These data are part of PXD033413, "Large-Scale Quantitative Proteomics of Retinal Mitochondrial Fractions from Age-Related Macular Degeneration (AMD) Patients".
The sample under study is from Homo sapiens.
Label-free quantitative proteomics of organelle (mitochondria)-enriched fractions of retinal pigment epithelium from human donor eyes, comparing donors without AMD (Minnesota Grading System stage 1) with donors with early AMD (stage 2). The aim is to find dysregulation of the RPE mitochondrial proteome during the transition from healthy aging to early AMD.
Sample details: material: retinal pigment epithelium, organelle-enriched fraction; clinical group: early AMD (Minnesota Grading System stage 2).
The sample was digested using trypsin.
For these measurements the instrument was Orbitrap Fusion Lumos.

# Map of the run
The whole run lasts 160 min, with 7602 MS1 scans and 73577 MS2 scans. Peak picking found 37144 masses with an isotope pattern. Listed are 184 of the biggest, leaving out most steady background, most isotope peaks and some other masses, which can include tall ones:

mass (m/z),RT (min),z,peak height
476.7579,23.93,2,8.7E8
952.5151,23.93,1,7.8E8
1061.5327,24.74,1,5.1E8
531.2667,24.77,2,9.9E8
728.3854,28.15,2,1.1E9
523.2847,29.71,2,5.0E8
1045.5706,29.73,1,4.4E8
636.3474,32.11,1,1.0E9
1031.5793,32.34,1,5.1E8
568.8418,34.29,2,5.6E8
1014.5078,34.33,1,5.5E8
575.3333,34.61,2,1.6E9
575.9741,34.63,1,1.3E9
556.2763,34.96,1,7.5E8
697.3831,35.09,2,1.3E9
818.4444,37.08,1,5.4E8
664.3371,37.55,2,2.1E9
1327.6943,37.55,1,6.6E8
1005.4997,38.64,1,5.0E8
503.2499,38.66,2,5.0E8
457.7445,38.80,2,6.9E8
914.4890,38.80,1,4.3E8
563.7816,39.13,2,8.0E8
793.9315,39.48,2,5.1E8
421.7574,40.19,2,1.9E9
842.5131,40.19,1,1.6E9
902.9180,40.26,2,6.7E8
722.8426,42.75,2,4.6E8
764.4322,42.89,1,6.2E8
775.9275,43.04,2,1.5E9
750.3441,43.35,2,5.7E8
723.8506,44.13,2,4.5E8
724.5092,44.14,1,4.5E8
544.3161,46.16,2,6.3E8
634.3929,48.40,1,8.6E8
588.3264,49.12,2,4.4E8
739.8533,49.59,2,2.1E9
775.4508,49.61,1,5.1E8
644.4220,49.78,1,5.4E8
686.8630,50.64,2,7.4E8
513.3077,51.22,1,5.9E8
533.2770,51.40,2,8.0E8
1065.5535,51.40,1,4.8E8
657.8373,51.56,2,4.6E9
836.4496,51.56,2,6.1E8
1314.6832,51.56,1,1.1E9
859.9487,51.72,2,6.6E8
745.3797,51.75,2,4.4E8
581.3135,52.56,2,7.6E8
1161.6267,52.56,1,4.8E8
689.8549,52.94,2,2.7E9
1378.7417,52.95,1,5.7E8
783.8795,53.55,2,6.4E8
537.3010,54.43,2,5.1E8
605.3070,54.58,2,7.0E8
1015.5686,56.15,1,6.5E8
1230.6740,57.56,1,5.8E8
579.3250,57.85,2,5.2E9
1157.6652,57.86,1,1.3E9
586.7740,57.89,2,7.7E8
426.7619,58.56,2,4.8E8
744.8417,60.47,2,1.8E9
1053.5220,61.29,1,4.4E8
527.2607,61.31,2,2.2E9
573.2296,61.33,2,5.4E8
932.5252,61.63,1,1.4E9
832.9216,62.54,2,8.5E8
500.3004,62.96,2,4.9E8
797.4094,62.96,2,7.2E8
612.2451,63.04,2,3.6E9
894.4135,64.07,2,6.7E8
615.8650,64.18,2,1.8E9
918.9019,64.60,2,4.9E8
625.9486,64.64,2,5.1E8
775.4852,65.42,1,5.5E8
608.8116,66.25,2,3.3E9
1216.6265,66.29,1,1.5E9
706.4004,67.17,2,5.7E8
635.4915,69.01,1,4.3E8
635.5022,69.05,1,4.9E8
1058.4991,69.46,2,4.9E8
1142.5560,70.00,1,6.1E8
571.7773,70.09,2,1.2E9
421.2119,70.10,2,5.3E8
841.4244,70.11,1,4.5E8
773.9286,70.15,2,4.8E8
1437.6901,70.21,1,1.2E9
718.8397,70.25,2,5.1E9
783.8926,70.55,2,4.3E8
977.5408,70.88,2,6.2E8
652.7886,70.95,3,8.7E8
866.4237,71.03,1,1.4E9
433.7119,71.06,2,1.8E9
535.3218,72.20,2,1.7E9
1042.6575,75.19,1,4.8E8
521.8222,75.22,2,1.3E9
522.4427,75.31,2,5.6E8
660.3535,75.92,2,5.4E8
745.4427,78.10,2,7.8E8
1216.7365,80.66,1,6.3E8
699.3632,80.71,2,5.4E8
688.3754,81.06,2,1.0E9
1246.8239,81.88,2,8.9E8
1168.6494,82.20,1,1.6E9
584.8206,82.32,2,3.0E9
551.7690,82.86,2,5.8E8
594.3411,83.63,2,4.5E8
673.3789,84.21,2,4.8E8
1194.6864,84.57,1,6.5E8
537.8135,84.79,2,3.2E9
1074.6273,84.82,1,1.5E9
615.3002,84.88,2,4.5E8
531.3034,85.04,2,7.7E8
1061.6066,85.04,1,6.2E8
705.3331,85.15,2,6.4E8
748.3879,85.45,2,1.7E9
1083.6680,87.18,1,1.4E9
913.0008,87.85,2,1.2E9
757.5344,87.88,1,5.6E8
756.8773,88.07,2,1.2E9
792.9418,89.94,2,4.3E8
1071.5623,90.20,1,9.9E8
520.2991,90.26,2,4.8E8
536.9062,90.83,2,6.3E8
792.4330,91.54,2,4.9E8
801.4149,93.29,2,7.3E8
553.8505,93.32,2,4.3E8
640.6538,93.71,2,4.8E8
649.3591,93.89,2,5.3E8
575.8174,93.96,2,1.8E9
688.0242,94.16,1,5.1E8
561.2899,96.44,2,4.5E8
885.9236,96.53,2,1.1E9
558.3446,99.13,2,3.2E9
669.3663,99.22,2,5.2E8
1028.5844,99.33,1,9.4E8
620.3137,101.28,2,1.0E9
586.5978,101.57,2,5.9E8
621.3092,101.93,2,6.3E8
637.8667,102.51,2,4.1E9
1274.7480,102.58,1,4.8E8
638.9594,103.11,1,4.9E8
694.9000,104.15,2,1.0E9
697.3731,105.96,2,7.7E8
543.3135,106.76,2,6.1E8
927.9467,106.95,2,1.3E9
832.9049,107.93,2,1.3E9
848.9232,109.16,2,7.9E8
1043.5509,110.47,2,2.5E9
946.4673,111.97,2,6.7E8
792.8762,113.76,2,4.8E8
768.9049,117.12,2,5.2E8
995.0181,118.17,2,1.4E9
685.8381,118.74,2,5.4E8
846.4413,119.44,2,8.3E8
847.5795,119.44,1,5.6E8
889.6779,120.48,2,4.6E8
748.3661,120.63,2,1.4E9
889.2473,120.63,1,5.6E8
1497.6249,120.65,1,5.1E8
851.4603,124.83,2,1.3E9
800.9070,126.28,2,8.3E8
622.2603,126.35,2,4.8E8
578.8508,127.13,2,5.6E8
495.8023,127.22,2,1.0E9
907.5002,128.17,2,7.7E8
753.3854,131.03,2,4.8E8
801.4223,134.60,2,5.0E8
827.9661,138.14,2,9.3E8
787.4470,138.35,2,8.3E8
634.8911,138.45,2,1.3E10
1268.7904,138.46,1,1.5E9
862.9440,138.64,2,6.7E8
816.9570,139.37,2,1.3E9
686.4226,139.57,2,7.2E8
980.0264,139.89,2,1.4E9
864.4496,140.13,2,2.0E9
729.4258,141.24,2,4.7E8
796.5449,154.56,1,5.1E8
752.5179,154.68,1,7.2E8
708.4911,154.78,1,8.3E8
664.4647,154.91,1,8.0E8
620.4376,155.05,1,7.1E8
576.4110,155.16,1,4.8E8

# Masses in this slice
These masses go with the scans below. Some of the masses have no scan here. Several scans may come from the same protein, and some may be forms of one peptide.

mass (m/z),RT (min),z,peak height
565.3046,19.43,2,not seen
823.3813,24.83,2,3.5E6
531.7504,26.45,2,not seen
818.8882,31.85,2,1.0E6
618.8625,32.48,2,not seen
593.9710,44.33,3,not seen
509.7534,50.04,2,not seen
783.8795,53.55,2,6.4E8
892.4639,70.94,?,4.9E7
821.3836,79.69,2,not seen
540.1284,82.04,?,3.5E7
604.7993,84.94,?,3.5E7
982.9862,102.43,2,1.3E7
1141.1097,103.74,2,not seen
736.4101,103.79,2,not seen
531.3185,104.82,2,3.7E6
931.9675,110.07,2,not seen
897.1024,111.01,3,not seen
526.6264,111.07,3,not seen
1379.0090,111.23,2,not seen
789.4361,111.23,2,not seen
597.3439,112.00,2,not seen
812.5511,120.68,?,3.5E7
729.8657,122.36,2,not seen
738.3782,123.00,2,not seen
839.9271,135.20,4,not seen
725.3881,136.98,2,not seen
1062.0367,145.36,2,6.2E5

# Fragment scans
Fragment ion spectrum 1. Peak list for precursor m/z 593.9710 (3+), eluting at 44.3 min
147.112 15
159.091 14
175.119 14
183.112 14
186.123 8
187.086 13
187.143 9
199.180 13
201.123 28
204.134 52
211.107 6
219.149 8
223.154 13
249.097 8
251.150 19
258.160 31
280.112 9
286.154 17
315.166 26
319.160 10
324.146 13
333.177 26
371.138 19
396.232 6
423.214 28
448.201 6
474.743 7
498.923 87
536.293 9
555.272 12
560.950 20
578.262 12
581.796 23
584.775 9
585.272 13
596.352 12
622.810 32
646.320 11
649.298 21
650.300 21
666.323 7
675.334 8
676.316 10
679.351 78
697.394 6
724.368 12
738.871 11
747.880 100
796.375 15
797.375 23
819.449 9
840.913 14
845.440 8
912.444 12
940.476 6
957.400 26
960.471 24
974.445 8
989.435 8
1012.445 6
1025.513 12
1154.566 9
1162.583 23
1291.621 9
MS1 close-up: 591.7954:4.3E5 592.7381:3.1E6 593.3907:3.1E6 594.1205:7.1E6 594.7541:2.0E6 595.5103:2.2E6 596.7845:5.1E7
Peptide: VWHLVRPTDEVDEGK
Chance of being right: 0.99
Source protein: Plexin-B2 (PLXNB2, O15031)
Peaks accounted for:
- 147.112: y1
- 159.091: imm W
- 186.123: y2-H2O
- 204.134: y2
- 223.154: int. HL-CO
- 251.150: int. HL
- 258.160: a2
- 286.154: b2
- 315.166: y3-H2O
- 324.146: int. WH
- 333.177: y3
- 396.232: b6 2+
- 423.214: b3
- 448.201: y4
- 498.923: y13 3+
- 536.293: b4
- 560.950: y14 3+
- 622.810: y11 2+
- 676.316: y6
- 679.351: y12 2+
- 724.368: b12 2+
- 738.871: y13-H2O 2+
- 747.880: y13 2+
- 840.913: y14 2+
- 989.435: y9

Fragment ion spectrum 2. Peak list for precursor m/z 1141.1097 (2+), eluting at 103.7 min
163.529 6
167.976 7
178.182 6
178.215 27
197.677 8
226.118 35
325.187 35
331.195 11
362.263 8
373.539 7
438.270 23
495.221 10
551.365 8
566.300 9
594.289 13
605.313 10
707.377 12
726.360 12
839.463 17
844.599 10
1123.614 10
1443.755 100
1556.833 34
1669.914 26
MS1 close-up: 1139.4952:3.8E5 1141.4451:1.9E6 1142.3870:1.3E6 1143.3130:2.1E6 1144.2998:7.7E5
Peptide: ESAPQVLLPEEEKIIVEETK
Chance of being right: 0.60
Source protein: Isoform 1 of Rho guanine nucleotide exchange factor 7 (ARHGEF7, Q14155-1) (or a close relative), if the peptide is right
Peaks accounted for:
- 226.118: int. PQ
- 325.187: int. PQV
- 438.270: int. PQVL
- 495.221: b5-H2O
- 594.289: b6-H2O
- 605.313: y5
- 707.377: b7-H2O
- 1443.755: y12
- 1556.833: y13
- 1669.914: y14

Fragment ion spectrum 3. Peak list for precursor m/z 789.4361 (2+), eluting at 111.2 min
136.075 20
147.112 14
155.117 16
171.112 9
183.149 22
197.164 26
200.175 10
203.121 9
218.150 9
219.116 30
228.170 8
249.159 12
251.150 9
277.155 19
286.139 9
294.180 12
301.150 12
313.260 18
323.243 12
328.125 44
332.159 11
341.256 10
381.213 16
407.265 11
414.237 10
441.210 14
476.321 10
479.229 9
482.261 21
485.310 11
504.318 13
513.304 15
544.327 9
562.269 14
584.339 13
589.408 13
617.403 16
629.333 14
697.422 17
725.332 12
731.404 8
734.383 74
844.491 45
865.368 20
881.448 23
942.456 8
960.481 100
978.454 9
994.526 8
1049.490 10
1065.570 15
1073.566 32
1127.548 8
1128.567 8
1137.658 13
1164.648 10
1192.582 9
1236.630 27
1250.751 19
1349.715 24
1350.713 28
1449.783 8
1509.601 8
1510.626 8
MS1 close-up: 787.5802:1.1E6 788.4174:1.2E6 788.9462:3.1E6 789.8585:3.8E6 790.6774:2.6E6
Peptide: KGDLVAIFPPVLHGD
Chance of being right: 0.99
Source protein: Cytochrome P450 7B1 (CYP7B1, O75881)
Peaks accounted for:
- 286.139: int. GDL
- 294.180: int. PPV
- 301.150: b3
- 328.125: y3
- 407.265: int. PPVL
- 414.237: b4
- 441.210: y4
- 485.310: a5
- 513.304: b5
- 544.327: int. PPVLH
- 584.339: b6
- 697.422: b7
- 734.383: y7
- 844.491: b8
- 881.448: y8
- 994.526: y9
- 1065.570: y10
- 1137.658: b11
- 1164.648: y11
- 1250.751: b12
- 1449.783: y14

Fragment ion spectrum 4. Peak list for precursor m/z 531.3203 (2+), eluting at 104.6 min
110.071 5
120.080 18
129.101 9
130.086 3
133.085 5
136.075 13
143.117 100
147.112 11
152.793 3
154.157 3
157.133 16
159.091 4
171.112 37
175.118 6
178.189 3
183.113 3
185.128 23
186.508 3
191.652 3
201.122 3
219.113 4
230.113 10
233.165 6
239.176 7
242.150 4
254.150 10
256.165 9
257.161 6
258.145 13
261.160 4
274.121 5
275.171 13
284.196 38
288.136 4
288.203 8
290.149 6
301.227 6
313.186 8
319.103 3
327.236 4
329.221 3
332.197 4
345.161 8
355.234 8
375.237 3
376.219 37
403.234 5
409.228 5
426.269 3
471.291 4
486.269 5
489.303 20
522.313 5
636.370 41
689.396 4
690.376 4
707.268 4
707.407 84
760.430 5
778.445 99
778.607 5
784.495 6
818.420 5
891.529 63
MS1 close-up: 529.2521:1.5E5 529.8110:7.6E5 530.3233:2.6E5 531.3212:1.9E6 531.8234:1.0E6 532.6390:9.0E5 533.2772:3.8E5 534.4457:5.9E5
Peptide: GILAAFLTQK
Chance of being right: 0.99
Source protein: UDP-glucose:glycoprotein glucosyltransferase 2 (UGGT2, Q9NYU1)
Peaks accounted for:
- 120.080: imm F
- 129.101: y1-H2O
- 130.086: y1-NH3
- 143.117: a2
- 147.112: y1
- 157.133: int. LA-CO
- 171.112: b2
- 185.128: int. LA
- 219.113: int. AF
- 230.113: int. TQ
- 233.165: int. FL-CO
- 256.165: int. LAA
- 257.161: y2-H2O
- 258.145: y2-NH3
- 261.160: int. FL
- 275.171: y2
- 284.196: b3
- 290.149: int. AAF
- 327.236: a4
- 332.197: int. AFL
- 355.234: b4
- 376.219: y3
- 403.234: int. LAAF
- 426.269: b5
- 471.291: y4-H2O
- 489.303: y4
- 522.313: precursor-H2O 2+
- 636.370: y5
- 689.396: y6-H2O
- 690.376: y6-NH3
- 707.407: y6
- 760.430: y7-H2O
- 778.445: y7
- 891.529: y8

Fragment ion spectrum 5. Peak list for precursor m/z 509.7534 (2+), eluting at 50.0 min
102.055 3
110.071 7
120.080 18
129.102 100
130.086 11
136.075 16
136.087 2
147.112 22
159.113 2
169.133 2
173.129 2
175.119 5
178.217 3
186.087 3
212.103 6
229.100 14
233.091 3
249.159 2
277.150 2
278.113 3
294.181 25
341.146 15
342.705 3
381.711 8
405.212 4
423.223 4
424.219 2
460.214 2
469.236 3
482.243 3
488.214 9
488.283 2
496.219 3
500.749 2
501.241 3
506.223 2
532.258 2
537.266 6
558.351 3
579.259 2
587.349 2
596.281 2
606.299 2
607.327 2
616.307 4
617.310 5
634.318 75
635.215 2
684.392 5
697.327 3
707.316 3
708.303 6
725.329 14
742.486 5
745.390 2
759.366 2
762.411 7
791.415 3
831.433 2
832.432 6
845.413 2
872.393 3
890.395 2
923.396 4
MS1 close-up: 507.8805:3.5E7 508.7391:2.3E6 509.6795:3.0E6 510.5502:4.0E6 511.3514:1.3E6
Peptide: C[Pyro-carbamidomethyl]IKPNEFK
Chance of being right: 0.75
Source protein: Unconventional myosin-VIIa (MYO7A, Q13402), if the peptide is right
Peaks accounted for:
- 102.055: imm E
- 120.080: imm F
- 129.102: y1-H2O
- 130.086: y1-NH3
- 147.112: y1
- 212.103: int. PN
- 229.100: a2
- 277.150: y2-NH3
- 294.181: y2
- 341.146: int. PNE
- 381.711: y6 2+
- 405.212: y3-H2O
- 423.223: y3
- 469.236: int. KPNE
- 482.243: b4
- 488.214: int. PNEF
- 500.749: precursor-H2O 2+
- 501.241: precursor-NH3 2+
- 537.266: y4
- 579.259: b5-NH3
- 596.281: b5
- 616.307: y5-H2O
- 634.318: y5
- 707.316: b6-H2O
- 708.303: b6-NH3
- 725.329: b6
- 745.390: y6-NH3
- 762.411: y6
- 872.393: b7

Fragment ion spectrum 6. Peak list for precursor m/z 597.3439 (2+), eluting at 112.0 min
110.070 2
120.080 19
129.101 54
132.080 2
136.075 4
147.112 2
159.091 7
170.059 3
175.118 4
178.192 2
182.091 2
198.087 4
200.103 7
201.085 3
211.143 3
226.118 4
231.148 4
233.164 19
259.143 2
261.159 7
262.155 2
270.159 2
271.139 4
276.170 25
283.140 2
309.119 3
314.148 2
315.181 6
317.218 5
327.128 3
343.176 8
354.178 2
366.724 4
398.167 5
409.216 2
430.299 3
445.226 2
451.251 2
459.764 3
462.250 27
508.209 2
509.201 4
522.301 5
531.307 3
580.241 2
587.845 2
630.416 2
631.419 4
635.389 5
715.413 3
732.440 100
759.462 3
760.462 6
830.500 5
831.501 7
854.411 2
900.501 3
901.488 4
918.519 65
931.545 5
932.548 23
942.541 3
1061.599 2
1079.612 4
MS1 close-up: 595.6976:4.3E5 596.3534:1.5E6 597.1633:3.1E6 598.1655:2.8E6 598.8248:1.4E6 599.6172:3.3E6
Peptide: FKWPLLFSR
Chance of being right: 0.99
Source protein: Unconventional myosin-VIIa (MYO7A, Q13402)
Peaks accounted for:
- 120.080: imm F
- 159.091: imm W
- 175.118: y1
- 211.143: int. PL
- 259.143: b2-NH3
- 262.155: y2
- 276.170: b2
- 315.181: int. KW
- 366.724: y6 2+
- 409.216: y3
- 445.226: b3-NH3
- 451.251: y7-NH3 2+
- 459.764: y7 2+
- 462.250: b3
- 522.301: y4
- 635.389: y5
- 715.413: y6-NH3
- 732.440: y6
- 900.501: y7-H2O
- 901.488: y7-NH3
- 918.519: y7
- 932.548: b7
Further peaks fit a co-eluting peptide: LFTAESLIGLK (2+, m/z 596.35): y1 147.112, b2 261.159, y3 317.218, y4 430.299, y6 630.416, y7 759.462, y8 830.500, y9 931.545

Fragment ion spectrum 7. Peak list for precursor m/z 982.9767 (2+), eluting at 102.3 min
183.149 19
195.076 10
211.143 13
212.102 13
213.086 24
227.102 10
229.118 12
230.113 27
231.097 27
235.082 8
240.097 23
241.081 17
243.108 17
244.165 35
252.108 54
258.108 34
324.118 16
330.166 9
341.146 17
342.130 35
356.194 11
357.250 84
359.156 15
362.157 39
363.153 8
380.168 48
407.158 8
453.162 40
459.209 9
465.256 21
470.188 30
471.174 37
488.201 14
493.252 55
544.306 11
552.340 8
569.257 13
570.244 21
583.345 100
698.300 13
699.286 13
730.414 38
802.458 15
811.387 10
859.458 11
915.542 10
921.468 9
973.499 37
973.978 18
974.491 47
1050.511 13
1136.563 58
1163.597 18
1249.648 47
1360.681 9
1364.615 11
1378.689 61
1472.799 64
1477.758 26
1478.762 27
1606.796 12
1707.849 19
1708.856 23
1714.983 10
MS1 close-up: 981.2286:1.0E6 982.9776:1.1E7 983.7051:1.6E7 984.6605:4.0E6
Peptide: QETEVELYNEFPEPIK
Chance of being right: 0.99
Source protein: Ras-related protein Rab-7a (RAB7A, P51149)
Peaks accounted for:
- 183.149: int. PI-CO
- 211.143: int. PI
- 213.086: int. ET-H2O
- 227.102: int. PE
- 229.118: int. EV
- 230.113: a2
- 231.097: int. ET
- 240.097: b2-H2O
- 241.081: b2-NH3
- 258.108: b2
- 330.166: int. TEV
- 341.146: b3-H2O
- 342.130: b3-NH3
- 357.250: y3
- 359.156: b3
- 407.158: int. YNE
- 459.209: int. ETEV
- 470.188: b4-H2O
- 471.174: b4-NH3
- 488.201: b4
- 569.257: b5-H2O
- 570.244: b5-NH3
- 583.345: y5
- 698.300: b6-H2O
- 699.286: b6-NH3
- 730.414: y6
- 811.387: b7-H2O
- 859.458: y7
- 973.499: y8
- 973.978: precursor-H2O 2+
- 1136.563: y9
- 1249.648: y10
- 1360.681: y11-H2O
- 1378.689: y11
- 1477.758: y12
- 1478.762: y12 isotope
- 1606.796: y13
- 1707.849: y14
- 1708.856: y14 isotope

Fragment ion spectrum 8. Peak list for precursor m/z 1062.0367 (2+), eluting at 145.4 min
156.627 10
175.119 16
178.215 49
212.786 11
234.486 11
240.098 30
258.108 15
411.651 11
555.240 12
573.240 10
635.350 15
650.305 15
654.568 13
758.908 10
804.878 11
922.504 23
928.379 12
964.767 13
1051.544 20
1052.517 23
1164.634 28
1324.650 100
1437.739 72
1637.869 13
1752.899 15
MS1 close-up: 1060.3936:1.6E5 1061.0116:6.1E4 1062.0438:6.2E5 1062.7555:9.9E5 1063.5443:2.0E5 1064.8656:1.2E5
Peptide: EQLDSLIC[Carbamidomethyl]LESSIFEALR
Chance of being right: 0.99
Source protein: Cytochrome P450 7B1 (CYP7B1, O75881)
Peaks accounted for:
- 175.119: y1
- 240.098: b2-H2O
- 258.108: b2
- 555.240: b5-H2O
- 573.240: b5
- 635.350: y5
- 922.504: y8
- 1051.544: y9
- 1164.634: y10
- 1324.650: y11
- 1437.739: y12
- 1637.869: y14
- 1752.899: y15

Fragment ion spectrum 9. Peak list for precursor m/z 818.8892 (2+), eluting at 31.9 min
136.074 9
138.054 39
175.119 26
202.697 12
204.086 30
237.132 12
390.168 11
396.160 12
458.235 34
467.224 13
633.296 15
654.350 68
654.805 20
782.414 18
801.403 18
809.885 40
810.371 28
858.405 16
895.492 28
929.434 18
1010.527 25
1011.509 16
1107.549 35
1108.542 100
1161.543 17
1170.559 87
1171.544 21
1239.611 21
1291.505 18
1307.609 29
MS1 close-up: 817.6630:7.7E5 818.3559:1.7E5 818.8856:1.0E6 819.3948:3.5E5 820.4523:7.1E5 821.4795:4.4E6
Peptide: ETVHC[Carbamidomethyl]DLQPVGPER
Chance of being right: 0.99
Source protein: Endoglin (ENG, P17813)
Peaks accounted for:
- 175.119: y1
- 237.132: int. VH
- 458.235: y4
- 467.224: b4
- 654.350: y6
- 782.414: y7
- 809.885: precursor-H2O 2+
- 810.371: precursor-NH3 2+
- 895.492: y8
- 1010.527: y9
- 1161.543: b10-H2O
- 1170.559: y10
- 1307.609: y11

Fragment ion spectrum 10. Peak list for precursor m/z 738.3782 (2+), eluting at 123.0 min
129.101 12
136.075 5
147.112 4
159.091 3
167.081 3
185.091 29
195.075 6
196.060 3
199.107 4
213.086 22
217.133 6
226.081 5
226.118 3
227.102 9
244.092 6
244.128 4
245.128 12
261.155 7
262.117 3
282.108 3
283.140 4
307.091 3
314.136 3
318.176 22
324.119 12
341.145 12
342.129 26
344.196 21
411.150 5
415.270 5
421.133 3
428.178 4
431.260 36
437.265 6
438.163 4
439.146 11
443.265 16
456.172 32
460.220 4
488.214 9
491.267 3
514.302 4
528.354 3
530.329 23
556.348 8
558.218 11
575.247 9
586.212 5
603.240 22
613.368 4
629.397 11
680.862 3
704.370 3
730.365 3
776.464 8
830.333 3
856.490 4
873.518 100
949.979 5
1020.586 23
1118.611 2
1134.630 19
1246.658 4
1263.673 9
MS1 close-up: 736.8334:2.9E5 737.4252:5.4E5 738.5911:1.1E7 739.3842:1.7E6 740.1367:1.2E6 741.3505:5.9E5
Peptide: DPENFPFVVLGNK
Chance of being right: 0.99
Source protein: Ras-related protein Rab-7a (RAB7A, P51149)
Peaks accounted for:
- 129.101: y1-H2O
- 147.112: y1
- 185.091: a2
- 195.075: b2-H2O
- 199.107: int. PE-CO
- 213.086: b2
- 217.133: int. FP-CO
- 226.081: int. EN-H2O
- 227.102: int. PE
- 244.092: int. EN
- 244.128: y2-NH3
- 245.128: int. FP
- 261.155: y2
- 262.117: int. NF
- 314.136: a3
- 318.176: y3
- 324.119: b3-H2O
- 341.145: int. PEN
- 342.129: b3
- 344.196: int. PFV
- 428.178: a4
- 431.260: y4
- 437.265: y8 2+
- 438.163: b4-H2O
- 439.146: b4-NH3
- 443.265: int. PFVV
- 456.172: b4
- 488.214: int. PENF
- 491.267: int. FPFV
- 530.329: y5
- 556.348: int. PFVVL
- 575.247: a5
- 586.212: b5-NH3
- 603.240: b5
- 613.368: int. PFVVLG
- 629.397: y6
- 680.862: y12 2+
- 776.464: y7
- 830.333: b7-NH3
- 856.490: y8-NH3
- 873.518: y8
- 1020.586: y9
- 1134.630: y10
- 1263.673: y11

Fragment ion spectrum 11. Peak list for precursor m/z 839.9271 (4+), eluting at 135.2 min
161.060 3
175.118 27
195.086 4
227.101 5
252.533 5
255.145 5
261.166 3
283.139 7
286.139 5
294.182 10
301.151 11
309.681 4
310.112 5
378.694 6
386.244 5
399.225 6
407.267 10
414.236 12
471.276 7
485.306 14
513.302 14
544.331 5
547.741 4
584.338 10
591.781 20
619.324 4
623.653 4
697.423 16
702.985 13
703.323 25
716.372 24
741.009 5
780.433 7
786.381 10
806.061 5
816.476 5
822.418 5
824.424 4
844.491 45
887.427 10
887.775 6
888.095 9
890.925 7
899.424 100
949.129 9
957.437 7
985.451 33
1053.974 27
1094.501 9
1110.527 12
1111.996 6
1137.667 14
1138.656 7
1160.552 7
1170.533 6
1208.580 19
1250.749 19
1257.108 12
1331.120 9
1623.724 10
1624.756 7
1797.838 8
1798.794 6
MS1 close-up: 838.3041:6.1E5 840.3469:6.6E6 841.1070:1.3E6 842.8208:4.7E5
Relative to scan 3, this peptide measures about 1778.82 Da heavier. Recurring here: scan 3's b3, b4, b5, b6, b7, b8, b11 and b12.
Peptide: KGDLVAIFPPVLHGDPEIFEAPEEFRYDR
Chance of being right: 0.99
Source protein: Cytochrome P450 7B1 (CYP7B1, O75881)
Peaks accounted for:
- 175.118: y1
- 195.086: int. HG
- 227.101: int. PE
- 283.139: b3-H2O
- 286.139: int. GDL
- 294.182: int. PPV
- 301.151: b3
- 310.112: int. HGD
- 378.694: y5 2+
- 399.225: int. DLVA
- 407.267: int. PPVL
- 414.236: b4
- 471.276: b9 2+
- 485.306: a5
- 513.302: b5
- 547.741: y8-NH3 2+
- 584.338: b6
- 591.781: y9 2+
- 697.423: b7
- 702.985: y17 3+
- 703.323: y17 3+ isotope
- 780.433: b15 2+
- 786.381: y12 2+
- 806.061: y20 3+
- 844.491: b8
- 887.427: y22 3+
- 899.424: y14 2+
- 985.451: y16 2+
- 1053.974: y17 2+
- 1094.501: y8-NH3
- 1110.527: y18 2+
- 1137.667: b11
- 1208.580: y20 2+
- 1250.749: b12
- 1257.108: y21 2+
- 1797.838: y14

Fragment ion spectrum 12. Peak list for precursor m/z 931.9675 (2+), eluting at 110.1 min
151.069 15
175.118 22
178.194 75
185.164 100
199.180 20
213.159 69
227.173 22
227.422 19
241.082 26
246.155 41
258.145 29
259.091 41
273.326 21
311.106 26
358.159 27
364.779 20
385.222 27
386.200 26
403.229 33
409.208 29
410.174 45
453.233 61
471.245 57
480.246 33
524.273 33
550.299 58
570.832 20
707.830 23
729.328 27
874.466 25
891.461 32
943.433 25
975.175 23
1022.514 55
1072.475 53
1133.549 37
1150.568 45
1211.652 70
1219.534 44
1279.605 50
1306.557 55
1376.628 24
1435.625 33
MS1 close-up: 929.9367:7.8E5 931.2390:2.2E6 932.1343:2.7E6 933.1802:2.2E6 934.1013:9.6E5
Peptide: LVEEIEQMNNLFQQK
Chance of being right: 0.99
Source protein: Apoptosis-stimulating of p53 protein 2 (TP53BP2, Q13625)
Peaks accounted for:
- 185.164: a2
- 213.159: b2
- 241.082: int. EE-H2O
- 258.145: y2-NH3
- 259.091: int. EE
- 358.159: int. VEE
- 385.222: y3-H2O
- 386.200: y3-NH3
- 403.229: y3
- 453.233: b4-H2O
- 471.245: b4
- 550.299: y4
- 891.461: y7
- 1022.514: y8
- 1133.549: y9-NH3
- 1150.568: y9
- 1279.605: y10

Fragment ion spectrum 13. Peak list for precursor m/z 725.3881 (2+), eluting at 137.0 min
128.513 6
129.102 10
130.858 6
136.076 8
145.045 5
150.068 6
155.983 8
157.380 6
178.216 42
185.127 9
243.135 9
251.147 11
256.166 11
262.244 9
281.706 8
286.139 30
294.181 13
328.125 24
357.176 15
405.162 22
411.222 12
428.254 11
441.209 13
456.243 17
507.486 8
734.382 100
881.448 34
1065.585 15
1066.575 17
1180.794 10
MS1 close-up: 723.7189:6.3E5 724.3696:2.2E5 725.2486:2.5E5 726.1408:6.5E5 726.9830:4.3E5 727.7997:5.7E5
Compared with scan 3, this peptide measures about 128.10 Da lighter. The peaks in common include scan 3's y3, y4, y7 and y8. Moved by the same mass: scan 3's b4 to 286.139 (b3 here), b6 to 456.243 (b5 here).
Peptide: GDLVAIFPPVLHGD
Chance of being right: 0.99
Source protein: Cytochrome P450 7B1 (CYP7B1, O75881)
Peaks accounted for:
- 185.127: int. AI
- 251.147: int. LH
- 286.139: b3
- 294.181: int. PPV
- 328.125: y3
- 441.209: y4
- 456.243: b5
- 734.382: y7
- 881.448: y8

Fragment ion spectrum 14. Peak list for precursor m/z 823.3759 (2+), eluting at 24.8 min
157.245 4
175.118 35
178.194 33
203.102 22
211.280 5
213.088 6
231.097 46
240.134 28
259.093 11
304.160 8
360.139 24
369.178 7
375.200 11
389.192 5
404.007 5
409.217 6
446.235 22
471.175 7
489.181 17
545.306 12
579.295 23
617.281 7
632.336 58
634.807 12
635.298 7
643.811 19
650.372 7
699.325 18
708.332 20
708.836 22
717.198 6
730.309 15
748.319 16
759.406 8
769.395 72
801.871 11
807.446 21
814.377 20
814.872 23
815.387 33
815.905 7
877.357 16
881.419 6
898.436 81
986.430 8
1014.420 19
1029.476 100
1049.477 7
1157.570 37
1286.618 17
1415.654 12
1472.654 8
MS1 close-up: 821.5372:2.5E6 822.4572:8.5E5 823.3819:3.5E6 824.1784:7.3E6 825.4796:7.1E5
Peptide: TEEEKMEHSVAAER
Chance of being right: 0.99
Source protein: Acyl-coenzyme A thioesterase 11 (ACOT11, Q8WXI4)
Peaks accounted for:
- 175.118: y1
- 203.102: a2
- 213.088: b2-H2O
- 231.097: b2
- 259.093: int. EE
- 304.160: y2
- 360.139: b3
- 375.200: y3
- 446.235: y4
- 471.175: b4-H2O
- 489.181: b4
- 545.306: y5
- 579.295: y10 2+
- 617.281: b5
- 632.336: y6
- 634.807: y11-H2O 2+
- 635.298: y11-NH3 2+
- 643.811: y11 2+
- 699.325: y12-H2O 2+
- 708.332: y12 2+
- 708.836: y12 2+ isotope
- 730.309: b6-H2O
- 748.319: b6
- 769.395: y7
- 814.377: precursor-H2O 2+
- 814.872: precursor-NH3 2+
- 877.357: b7
- 881.419: y8-NH3
- 898.436: y8
- 986.430: a8
- 1014.420: b8
- 1029.476: y9
- 1157.570: y10
- 1286.618: y11
- 1415.654: y12

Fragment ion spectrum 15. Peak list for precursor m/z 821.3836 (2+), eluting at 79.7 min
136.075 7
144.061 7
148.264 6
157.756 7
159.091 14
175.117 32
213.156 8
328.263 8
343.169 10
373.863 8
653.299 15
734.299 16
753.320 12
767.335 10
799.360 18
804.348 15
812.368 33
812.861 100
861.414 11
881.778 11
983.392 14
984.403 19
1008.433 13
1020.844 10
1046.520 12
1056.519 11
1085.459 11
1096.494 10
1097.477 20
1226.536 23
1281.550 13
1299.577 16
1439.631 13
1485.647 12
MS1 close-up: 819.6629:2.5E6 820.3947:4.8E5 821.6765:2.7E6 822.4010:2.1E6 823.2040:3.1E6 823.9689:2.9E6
Peptide: RGETLC[Carbamidomethyl]SGFC[Carbamidomethyl]LWR
Chance of being right: 0.90
Source protein: Acyl-coenzyme A thioesterase 11 (ACOT11, Q8WXI4)
Peaks accounted for:
- 159.091: imm W
- 175.117: y1
- 343.169: b3
- 804.348: b7
- 812.368: precursor-H2O 2+
- 812.861: precursor-NH3 2+
- 1008.433: b9
- 1085.459: y8
- 1281.550: b11
- 1299.577: y10
- 1485.647: y12

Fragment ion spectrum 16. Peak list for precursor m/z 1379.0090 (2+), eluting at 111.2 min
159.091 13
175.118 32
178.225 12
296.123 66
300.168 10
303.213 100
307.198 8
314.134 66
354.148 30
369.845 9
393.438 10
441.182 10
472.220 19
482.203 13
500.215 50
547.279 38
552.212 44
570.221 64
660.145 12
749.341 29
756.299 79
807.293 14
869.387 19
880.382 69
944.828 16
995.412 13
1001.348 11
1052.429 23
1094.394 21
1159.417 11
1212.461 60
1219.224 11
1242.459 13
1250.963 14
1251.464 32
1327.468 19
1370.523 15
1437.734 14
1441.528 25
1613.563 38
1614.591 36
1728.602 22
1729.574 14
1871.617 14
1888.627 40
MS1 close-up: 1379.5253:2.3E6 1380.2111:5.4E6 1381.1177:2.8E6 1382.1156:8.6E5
Peptide: C[Pyro-carbamidomethyl]IPSEWIC[Carbamidomethyl]DGDNDC[Carbamidomethyl]GDMSDEDKR
Chance of being right: 0.75
Source protein: Low-density lipoprotein receptor-related protein 2 (LRP2, P98164), if the peptide is right
Peaks accounted for:
- 159.091: imm W
- 175.118: y1
- 296.123: int. PSE-H2O
- 300.168: int. WI
- 303.213: y2
- 314.134: int. PSE
- 354.148: b3
- 441.182: b4
- 500.215: int. PSEW
- 547.279: y4
- 552.212: b5-H2O
- 570.221: b5
- 749.341: y6
- 756.299: b6
- 807.293: y14 2+
- 869.387: b7
- 880.382: y7
- 944.828: y16 2+
- 995.412: y8
- 1052.429: y9
- 1094.394: y18 2+
- 1212.461: y10
- 1242.459: y21-NH3 2+
- 1250.963: y21 2+
- 1251.464: y21 2+ isotope
- 1441.528: y12
- 1613.563: y14
- 1728.602: y15
- 1871.617: y16-NH3
- 1888.627: y16

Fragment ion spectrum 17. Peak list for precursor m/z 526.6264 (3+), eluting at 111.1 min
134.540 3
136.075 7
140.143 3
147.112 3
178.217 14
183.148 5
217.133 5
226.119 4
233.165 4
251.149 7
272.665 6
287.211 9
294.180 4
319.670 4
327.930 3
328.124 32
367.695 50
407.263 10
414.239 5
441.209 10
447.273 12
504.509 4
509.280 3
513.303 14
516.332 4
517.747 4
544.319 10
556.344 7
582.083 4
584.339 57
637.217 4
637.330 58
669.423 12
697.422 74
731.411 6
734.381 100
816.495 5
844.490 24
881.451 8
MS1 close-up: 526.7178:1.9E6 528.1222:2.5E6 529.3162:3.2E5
Same neutral mass as scan 3, at another charge and at about the same time. The peaks in common include that scan's b5, b6, b7, b8, y3, y4, y7 and y8.
Peptide: KGDLVAIFPPVLHGD
Chance of being right: 0.99
Source protein: Cytochrome P450 7B1 (CYP7B1, O75881)
Peaks accounted for:
- 251.149: int. LH
- 294.180: int. PPV
- 328.124: y3
- 367.695: y7 2+
- 407.263: int. PPVL
- 414.239: b4
- 441.209: y4
- 447.273: int. PVLH
- 513.303: b5
- 544.319: int. PPVLH
- 556.344: a6
- 584.339: b6
- 637.330: y6
- 697.422: b7
- 734.381: y7
- 816.495: a8
- 844.490: b8
- 881.451: y8

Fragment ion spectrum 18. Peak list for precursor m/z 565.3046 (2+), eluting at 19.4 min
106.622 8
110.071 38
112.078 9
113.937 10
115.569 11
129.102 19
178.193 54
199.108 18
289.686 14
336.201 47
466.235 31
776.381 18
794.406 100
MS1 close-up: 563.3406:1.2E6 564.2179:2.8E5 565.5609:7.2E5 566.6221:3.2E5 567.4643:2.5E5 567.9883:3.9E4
Peptide: VVHPHRPC[Carbamidomethyl]K
Chance of being right: 0.90
Source protein: Unconventional myosin-Ic (MYO1C, O00159)
Peaks accounted for:
- 110.071: imm H
- 129.102: y1-H2O
- 336.201: b3
- 466.235: y7 2+
- 794.406: y6

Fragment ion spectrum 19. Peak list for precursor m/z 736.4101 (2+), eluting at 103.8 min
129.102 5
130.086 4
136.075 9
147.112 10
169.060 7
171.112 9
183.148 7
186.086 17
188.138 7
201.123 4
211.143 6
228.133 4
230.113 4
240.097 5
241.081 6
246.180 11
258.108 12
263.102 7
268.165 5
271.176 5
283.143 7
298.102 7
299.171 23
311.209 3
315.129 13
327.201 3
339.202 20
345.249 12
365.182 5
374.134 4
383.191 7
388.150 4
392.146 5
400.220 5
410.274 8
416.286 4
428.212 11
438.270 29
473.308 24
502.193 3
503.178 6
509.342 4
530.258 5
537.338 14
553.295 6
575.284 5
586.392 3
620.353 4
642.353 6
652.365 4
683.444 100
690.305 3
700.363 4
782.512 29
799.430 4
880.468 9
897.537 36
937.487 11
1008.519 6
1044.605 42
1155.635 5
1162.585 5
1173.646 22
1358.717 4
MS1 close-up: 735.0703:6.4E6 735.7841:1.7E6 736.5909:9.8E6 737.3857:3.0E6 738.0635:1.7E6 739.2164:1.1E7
Peptide: LGQEFDVPIGAVVK
Chance of being right: 0.99
Source protein: Unconventional myosin-VIIa (MYO7A, Q13402)
Peaks accounted for:
- 129.102: y1-H2O
- 130.086: y1-NH3
- 147.112: y1
- 171.112: b2
- 183.148: int. PI-CO
- 186.086: int. GQ
- 211.143: int. PI
- 228.133: int. GAV
- 230.113: int. QE-CO
- 240.097: int. QE-H2O
- 246.180: y2
- 258.108: int. QE
- 263.102: int. FD
- 268.165: int. PIG
- 271.176: a3
- 299.171: b3
- 315.129: int. GQE
- 327.201: int. GAVV
- 339.202: int. PIGA
- 345.249: y3
- 374.134: int. EFD-H2O
- 392.146: int. EFD
- 400.220: a4
- 416.286: y4
- 428.212: b4
- 438.270: int. PIGAV
- 473.308: y5
- 537.338: int. PIGAVV
- 575.284: b5
- 586.392: y6
- 642.353: y12-H2O 2+
- 683.444: y7
- 690.305: b6
- 782.512: y8
- 897.537: y9
- 1044.605: y10
- 1155.635: y11-H2O
- 1173.646: y11
- 1358.717: y13

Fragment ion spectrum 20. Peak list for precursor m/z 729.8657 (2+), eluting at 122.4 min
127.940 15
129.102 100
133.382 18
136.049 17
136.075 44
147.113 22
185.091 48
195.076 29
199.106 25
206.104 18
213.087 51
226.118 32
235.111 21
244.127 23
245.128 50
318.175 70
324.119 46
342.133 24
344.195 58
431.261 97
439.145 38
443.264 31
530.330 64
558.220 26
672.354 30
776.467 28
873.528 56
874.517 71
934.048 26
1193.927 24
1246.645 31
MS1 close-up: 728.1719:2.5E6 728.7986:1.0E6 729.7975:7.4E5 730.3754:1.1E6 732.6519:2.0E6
Compared with scan 10, the neutral mass is about 17.03 Da lighter. Shared peaks include scan 10's b2, b3, y1, y3, y4, y5, y7 and y8. Moved by the same mass, divided by the ion's charge: that scan's b4 to 439.145, y11 to 1246.645, y12 2+ to 672.354.
Peptide: DPEN[Ammonia-loss]FPFVVLGNK
Chance of being right: 0.75
Source protein: Ras-related protein Rab-7a (RAB7A, P51149), if the peptide is right
Peaks accounted for:
- 129.102: y1-H2O
- 147.113: y1
- 185.091: a2
- 195.076: b2-H2O
- 213.087: b2
- 244.127: y2-NH3
- 245.128: int. FP
- 318.175: y3
- 324.119: b3-H2O
- 342.133: b3
- 344.195: int. PFV
- 431.261: y4
- 439.145: b4
- 443.264: int. PFVV
- 530.330: y5
- 672.354: y12 2+
- 776.467: y7
- 873.528: y8
- 1246.645: y11

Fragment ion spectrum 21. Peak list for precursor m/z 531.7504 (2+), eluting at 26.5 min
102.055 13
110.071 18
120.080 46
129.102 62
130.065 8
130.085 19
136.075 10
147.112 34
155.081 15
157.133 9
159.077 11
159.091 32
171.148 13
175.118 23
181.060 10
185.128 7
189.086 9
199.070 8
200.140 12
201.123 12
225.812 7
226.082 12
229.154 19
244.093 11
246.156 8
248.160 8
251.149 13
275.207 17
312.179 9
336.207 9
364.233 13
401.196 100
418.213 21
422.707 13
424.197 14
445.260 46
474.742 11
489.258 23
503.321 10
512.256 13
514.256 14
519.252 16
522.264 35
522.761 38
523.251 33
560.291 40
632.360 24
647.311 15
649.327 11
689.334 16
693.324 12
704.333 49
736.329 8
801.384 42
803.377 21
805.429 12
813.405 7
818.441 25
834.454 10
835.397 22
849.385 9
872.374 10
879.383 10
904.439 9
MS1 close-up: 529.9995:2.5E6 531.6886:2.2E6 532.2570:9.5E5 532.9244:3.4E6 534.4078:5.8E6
Peptide: ASTNEAAWGR
Chance of being right: 0.99
Source protein: Proton myo-inositol cotransporter (SLC2A13, Q96QE2)
Peaks accounted for:
- 102.055: imm E
- 159.077: b2
- 159.091: imm W
- 175.118: y1
- 401.196: y3-NH3
- 418.213: y3
- 489.258: y4
- 560.291: y5
- 689.334: y6
- 803.377: y7
- 904.439: y8

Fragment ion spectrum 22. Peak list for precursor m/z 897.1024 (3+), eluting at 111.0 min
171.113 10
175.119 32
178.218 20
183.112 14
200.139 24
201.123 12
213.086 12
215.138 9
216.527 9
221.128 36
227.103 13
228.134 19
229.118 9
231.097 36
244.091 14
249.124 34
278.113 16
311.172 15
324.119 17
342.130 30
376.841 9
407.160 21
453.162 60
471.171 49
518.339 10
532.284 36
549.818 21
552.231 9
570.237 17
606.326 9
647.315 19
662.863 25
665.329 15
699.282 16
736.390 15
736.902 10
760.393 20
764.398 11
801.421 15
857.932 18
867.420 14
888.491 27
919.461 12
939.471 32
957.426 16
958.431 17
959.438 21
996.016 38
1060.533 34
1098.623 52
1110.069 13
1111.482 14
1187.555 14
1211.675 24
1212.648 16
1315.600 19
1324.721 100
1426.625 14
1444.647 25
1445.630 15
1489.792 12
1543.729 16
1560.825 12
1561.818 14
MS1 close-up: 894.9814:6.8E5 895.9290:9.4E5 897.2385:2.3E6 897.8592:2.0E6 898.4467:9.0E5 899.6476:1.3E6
Peptide: [Gln->pyro-Glu]-QETEVELYNEFPEPIKLDKNDR
Chance of being right: 0.99
Source protein: Ras-related protein Rab-7a (RAB7A, P51149)
Peaks accounted for:
- 175.119: y1
- 201.123: int. EV-CO
- 213.086: a2
- 227.103: int. PE
- 229.118: int. EV
- 231.097: int. ET
- 244.091: int. NE
- 278.113: int. YN
- 324.119: b3-H2O
- 342.130: b3
- 453.162: b4-H2O
- 471.171: b4
- 532.284: y4
- 549.818: y9 2+
- 552.231: b5-H2O
- 570.237: b5
- 647.315: y5
- 662.863: y11 2+
- 699.282: b6
- 760.393: y6
- 857.932: y14 2+
- 888.491: y7
- 939.471: y15 2+
- 957.426: b8-H2O
- 958.431: b8-H2O isotope
- 996.016: y16 2+
- 1060.533: y17 2+
- 1098.623: y9
- 1110.069: y18 2+
- 1324.721: y11

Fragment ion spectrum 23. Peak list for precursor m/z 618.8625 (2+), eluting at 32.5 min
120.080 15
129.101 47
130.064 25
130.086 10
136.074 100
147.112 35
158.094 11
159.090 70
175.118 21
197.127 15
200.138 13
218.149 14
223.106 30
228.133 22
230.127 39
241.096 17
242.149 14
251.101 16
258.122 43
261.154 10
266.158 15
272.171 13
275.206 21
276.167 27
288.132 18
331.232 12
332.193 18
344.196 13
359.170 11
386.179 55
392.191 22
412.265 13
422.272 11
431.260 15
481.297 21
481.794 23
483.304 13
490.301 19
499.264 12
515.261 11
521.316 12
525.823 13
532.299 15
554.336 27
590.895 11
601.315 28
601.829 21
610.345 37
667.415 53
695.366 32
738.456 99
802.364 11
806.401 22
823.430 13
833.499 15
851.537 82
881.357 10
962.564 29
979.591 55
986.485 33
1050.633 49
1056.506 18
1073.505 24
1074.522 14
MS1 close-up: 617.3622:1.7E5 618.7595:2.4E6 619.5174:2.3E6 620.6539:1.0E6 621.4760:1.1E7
Peptide: WAQLAIAAHKK
Chance of being right: 0.99
Source protein: Unconventional myosin-VIIa (MYO7A, Q13402)
Peaks accounted for:
- 129.101: y1-H2O
- 130.086: y1-NH3
- 147.112: y1
- 159.090: imm W
- 230.127: a2
- 242.149: int. QL
- 258.122: b2
- 266.158: int. HK
- 275.206: y2
- 386.179: b3
- 412.265: y3
- 481.794: y9-NH3 2+
- 483.304: y4
- 490.301: y9 2+
- 499.264: b4
- 525.823: y10 2+
- 554.336: y5
- 610.345: precursor-NH3 2+
- 667.415: y6
- 738.456: y7
- 851.537: y8
- 962.564: y9-NH3
- 979.591: y9
- 1050.633: y10
Further peaks fit a co-eluting peptide: YSYQYTVANK (2+, m/z 618.80): b2 251.101, y2 261.154, y3 332.193, y4 431.260, y6 695.366, y7 823.430, y8 986.485

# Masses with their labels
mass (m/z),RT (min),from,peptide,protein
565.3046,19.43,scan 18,VVHPHRPC[Carbamidomethyl]K,MYO1C
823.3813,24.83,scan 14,TEEEKMEHSVAAER,ACOT11
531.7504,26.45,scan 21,ASTNEAAWGR,SLC2A13
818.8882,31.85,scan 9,ETVHC[Carbamidomethyl]DLQPVGPER,ENG
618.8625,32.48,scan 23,WAQLAIAAHKK,MYO7A
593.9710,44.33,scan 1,VWHLVRPTDEVDEGK,PLXNB2
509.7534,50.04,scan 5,C[Pyro-carbamidomethyl]IKPNEFK (uncertain),"MYO7A, if the peptide is right"
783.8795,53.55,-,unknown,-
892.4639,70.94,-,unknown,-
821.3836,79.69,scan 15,RGETLC[Carbamidomethyl]SGFC[Carbamidomethyl]LWR,ACOT11
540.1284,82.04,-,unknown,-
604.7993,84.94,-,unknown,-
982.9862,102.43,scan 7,QETEVELYNEFPEPIK,RAB7A
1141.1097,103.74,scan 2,ESAPQVLLPEEEKIIVEETK (uncertain),"ARHGEF7 (or a close relative), if the peptide is right"
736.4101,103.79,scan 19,LGQEFDVPIGAVVK,MYO7A
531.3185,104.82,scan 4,GILAAFLTQK,UGGT2
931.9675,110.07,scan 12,LVEEIEQMNNLFQQK,TP53BP2
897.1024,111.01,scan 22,[Gln->pyro-Glu]-QETEVELYNEFPEPIKLDKNDR,RAB7A
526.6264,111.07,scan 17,KGDLVAIFPPVLHGD,CYP7B1
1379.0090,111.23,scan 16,C[Pyro-carbamidomethyl]IPSEWIC[Carbamidomethyl]DGDNDC[Carbamidomethyl]GDMSDEDKR (uncertain),"LRP2, if the peptide is right"
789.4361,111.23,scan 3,KGDLVAIFPPVLHGD,CYP7B1
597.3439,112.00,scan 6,FKWPLLFSR,MYO7A
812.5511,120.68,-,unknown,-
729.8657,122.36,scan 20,DPEN[Ammonia-loss]FPFVVLGNK (uncertain),"RAB7A, if the peptide is right"
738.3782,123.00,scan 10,DPENFPFVVLGNK,RAB7A
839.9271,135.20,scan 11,KGDLVAIFPPVLHGDPEIFEAPEEFRYDR,CYP7B1
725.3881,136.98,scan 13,GDLVAIFPPVLHGD,CYP7B1
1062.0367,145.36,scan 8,EQLDSLIC[Carbamidomethyl]LESSIFEALR,CYP7B1

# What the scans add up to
- Scans 3, 8, 11, 13 and 17: 4 peptides of Cytochrome P450 7B1 (CYP7B1, O75881). These scans cover residues 344-361 and 389-417 of its 506 residues.
- Scans 6, 19 and 23: 3 peptides of Unconventional myosin-VIIa (MYO7A, Q13402). These scans cover residues 16-29, 1431-1441 and 1464-1472 of its 2215 residues. Scan 5 may belong here too.
- Scans 7, 10 and 22: 3 peptides of Ras-related protein Rab-7a (RAB7A, P51149). These scans cover residues 114-126 and 176-197 of its 207 residues. Scan 20 may belong here too.
- Scans 14 and 15: 2 peptides of Acyl-coenzyme A thioesterase 11 (ACOT11, Q8WXI4). These scans cover residues 167-180 and 524-536 of its 607 residues.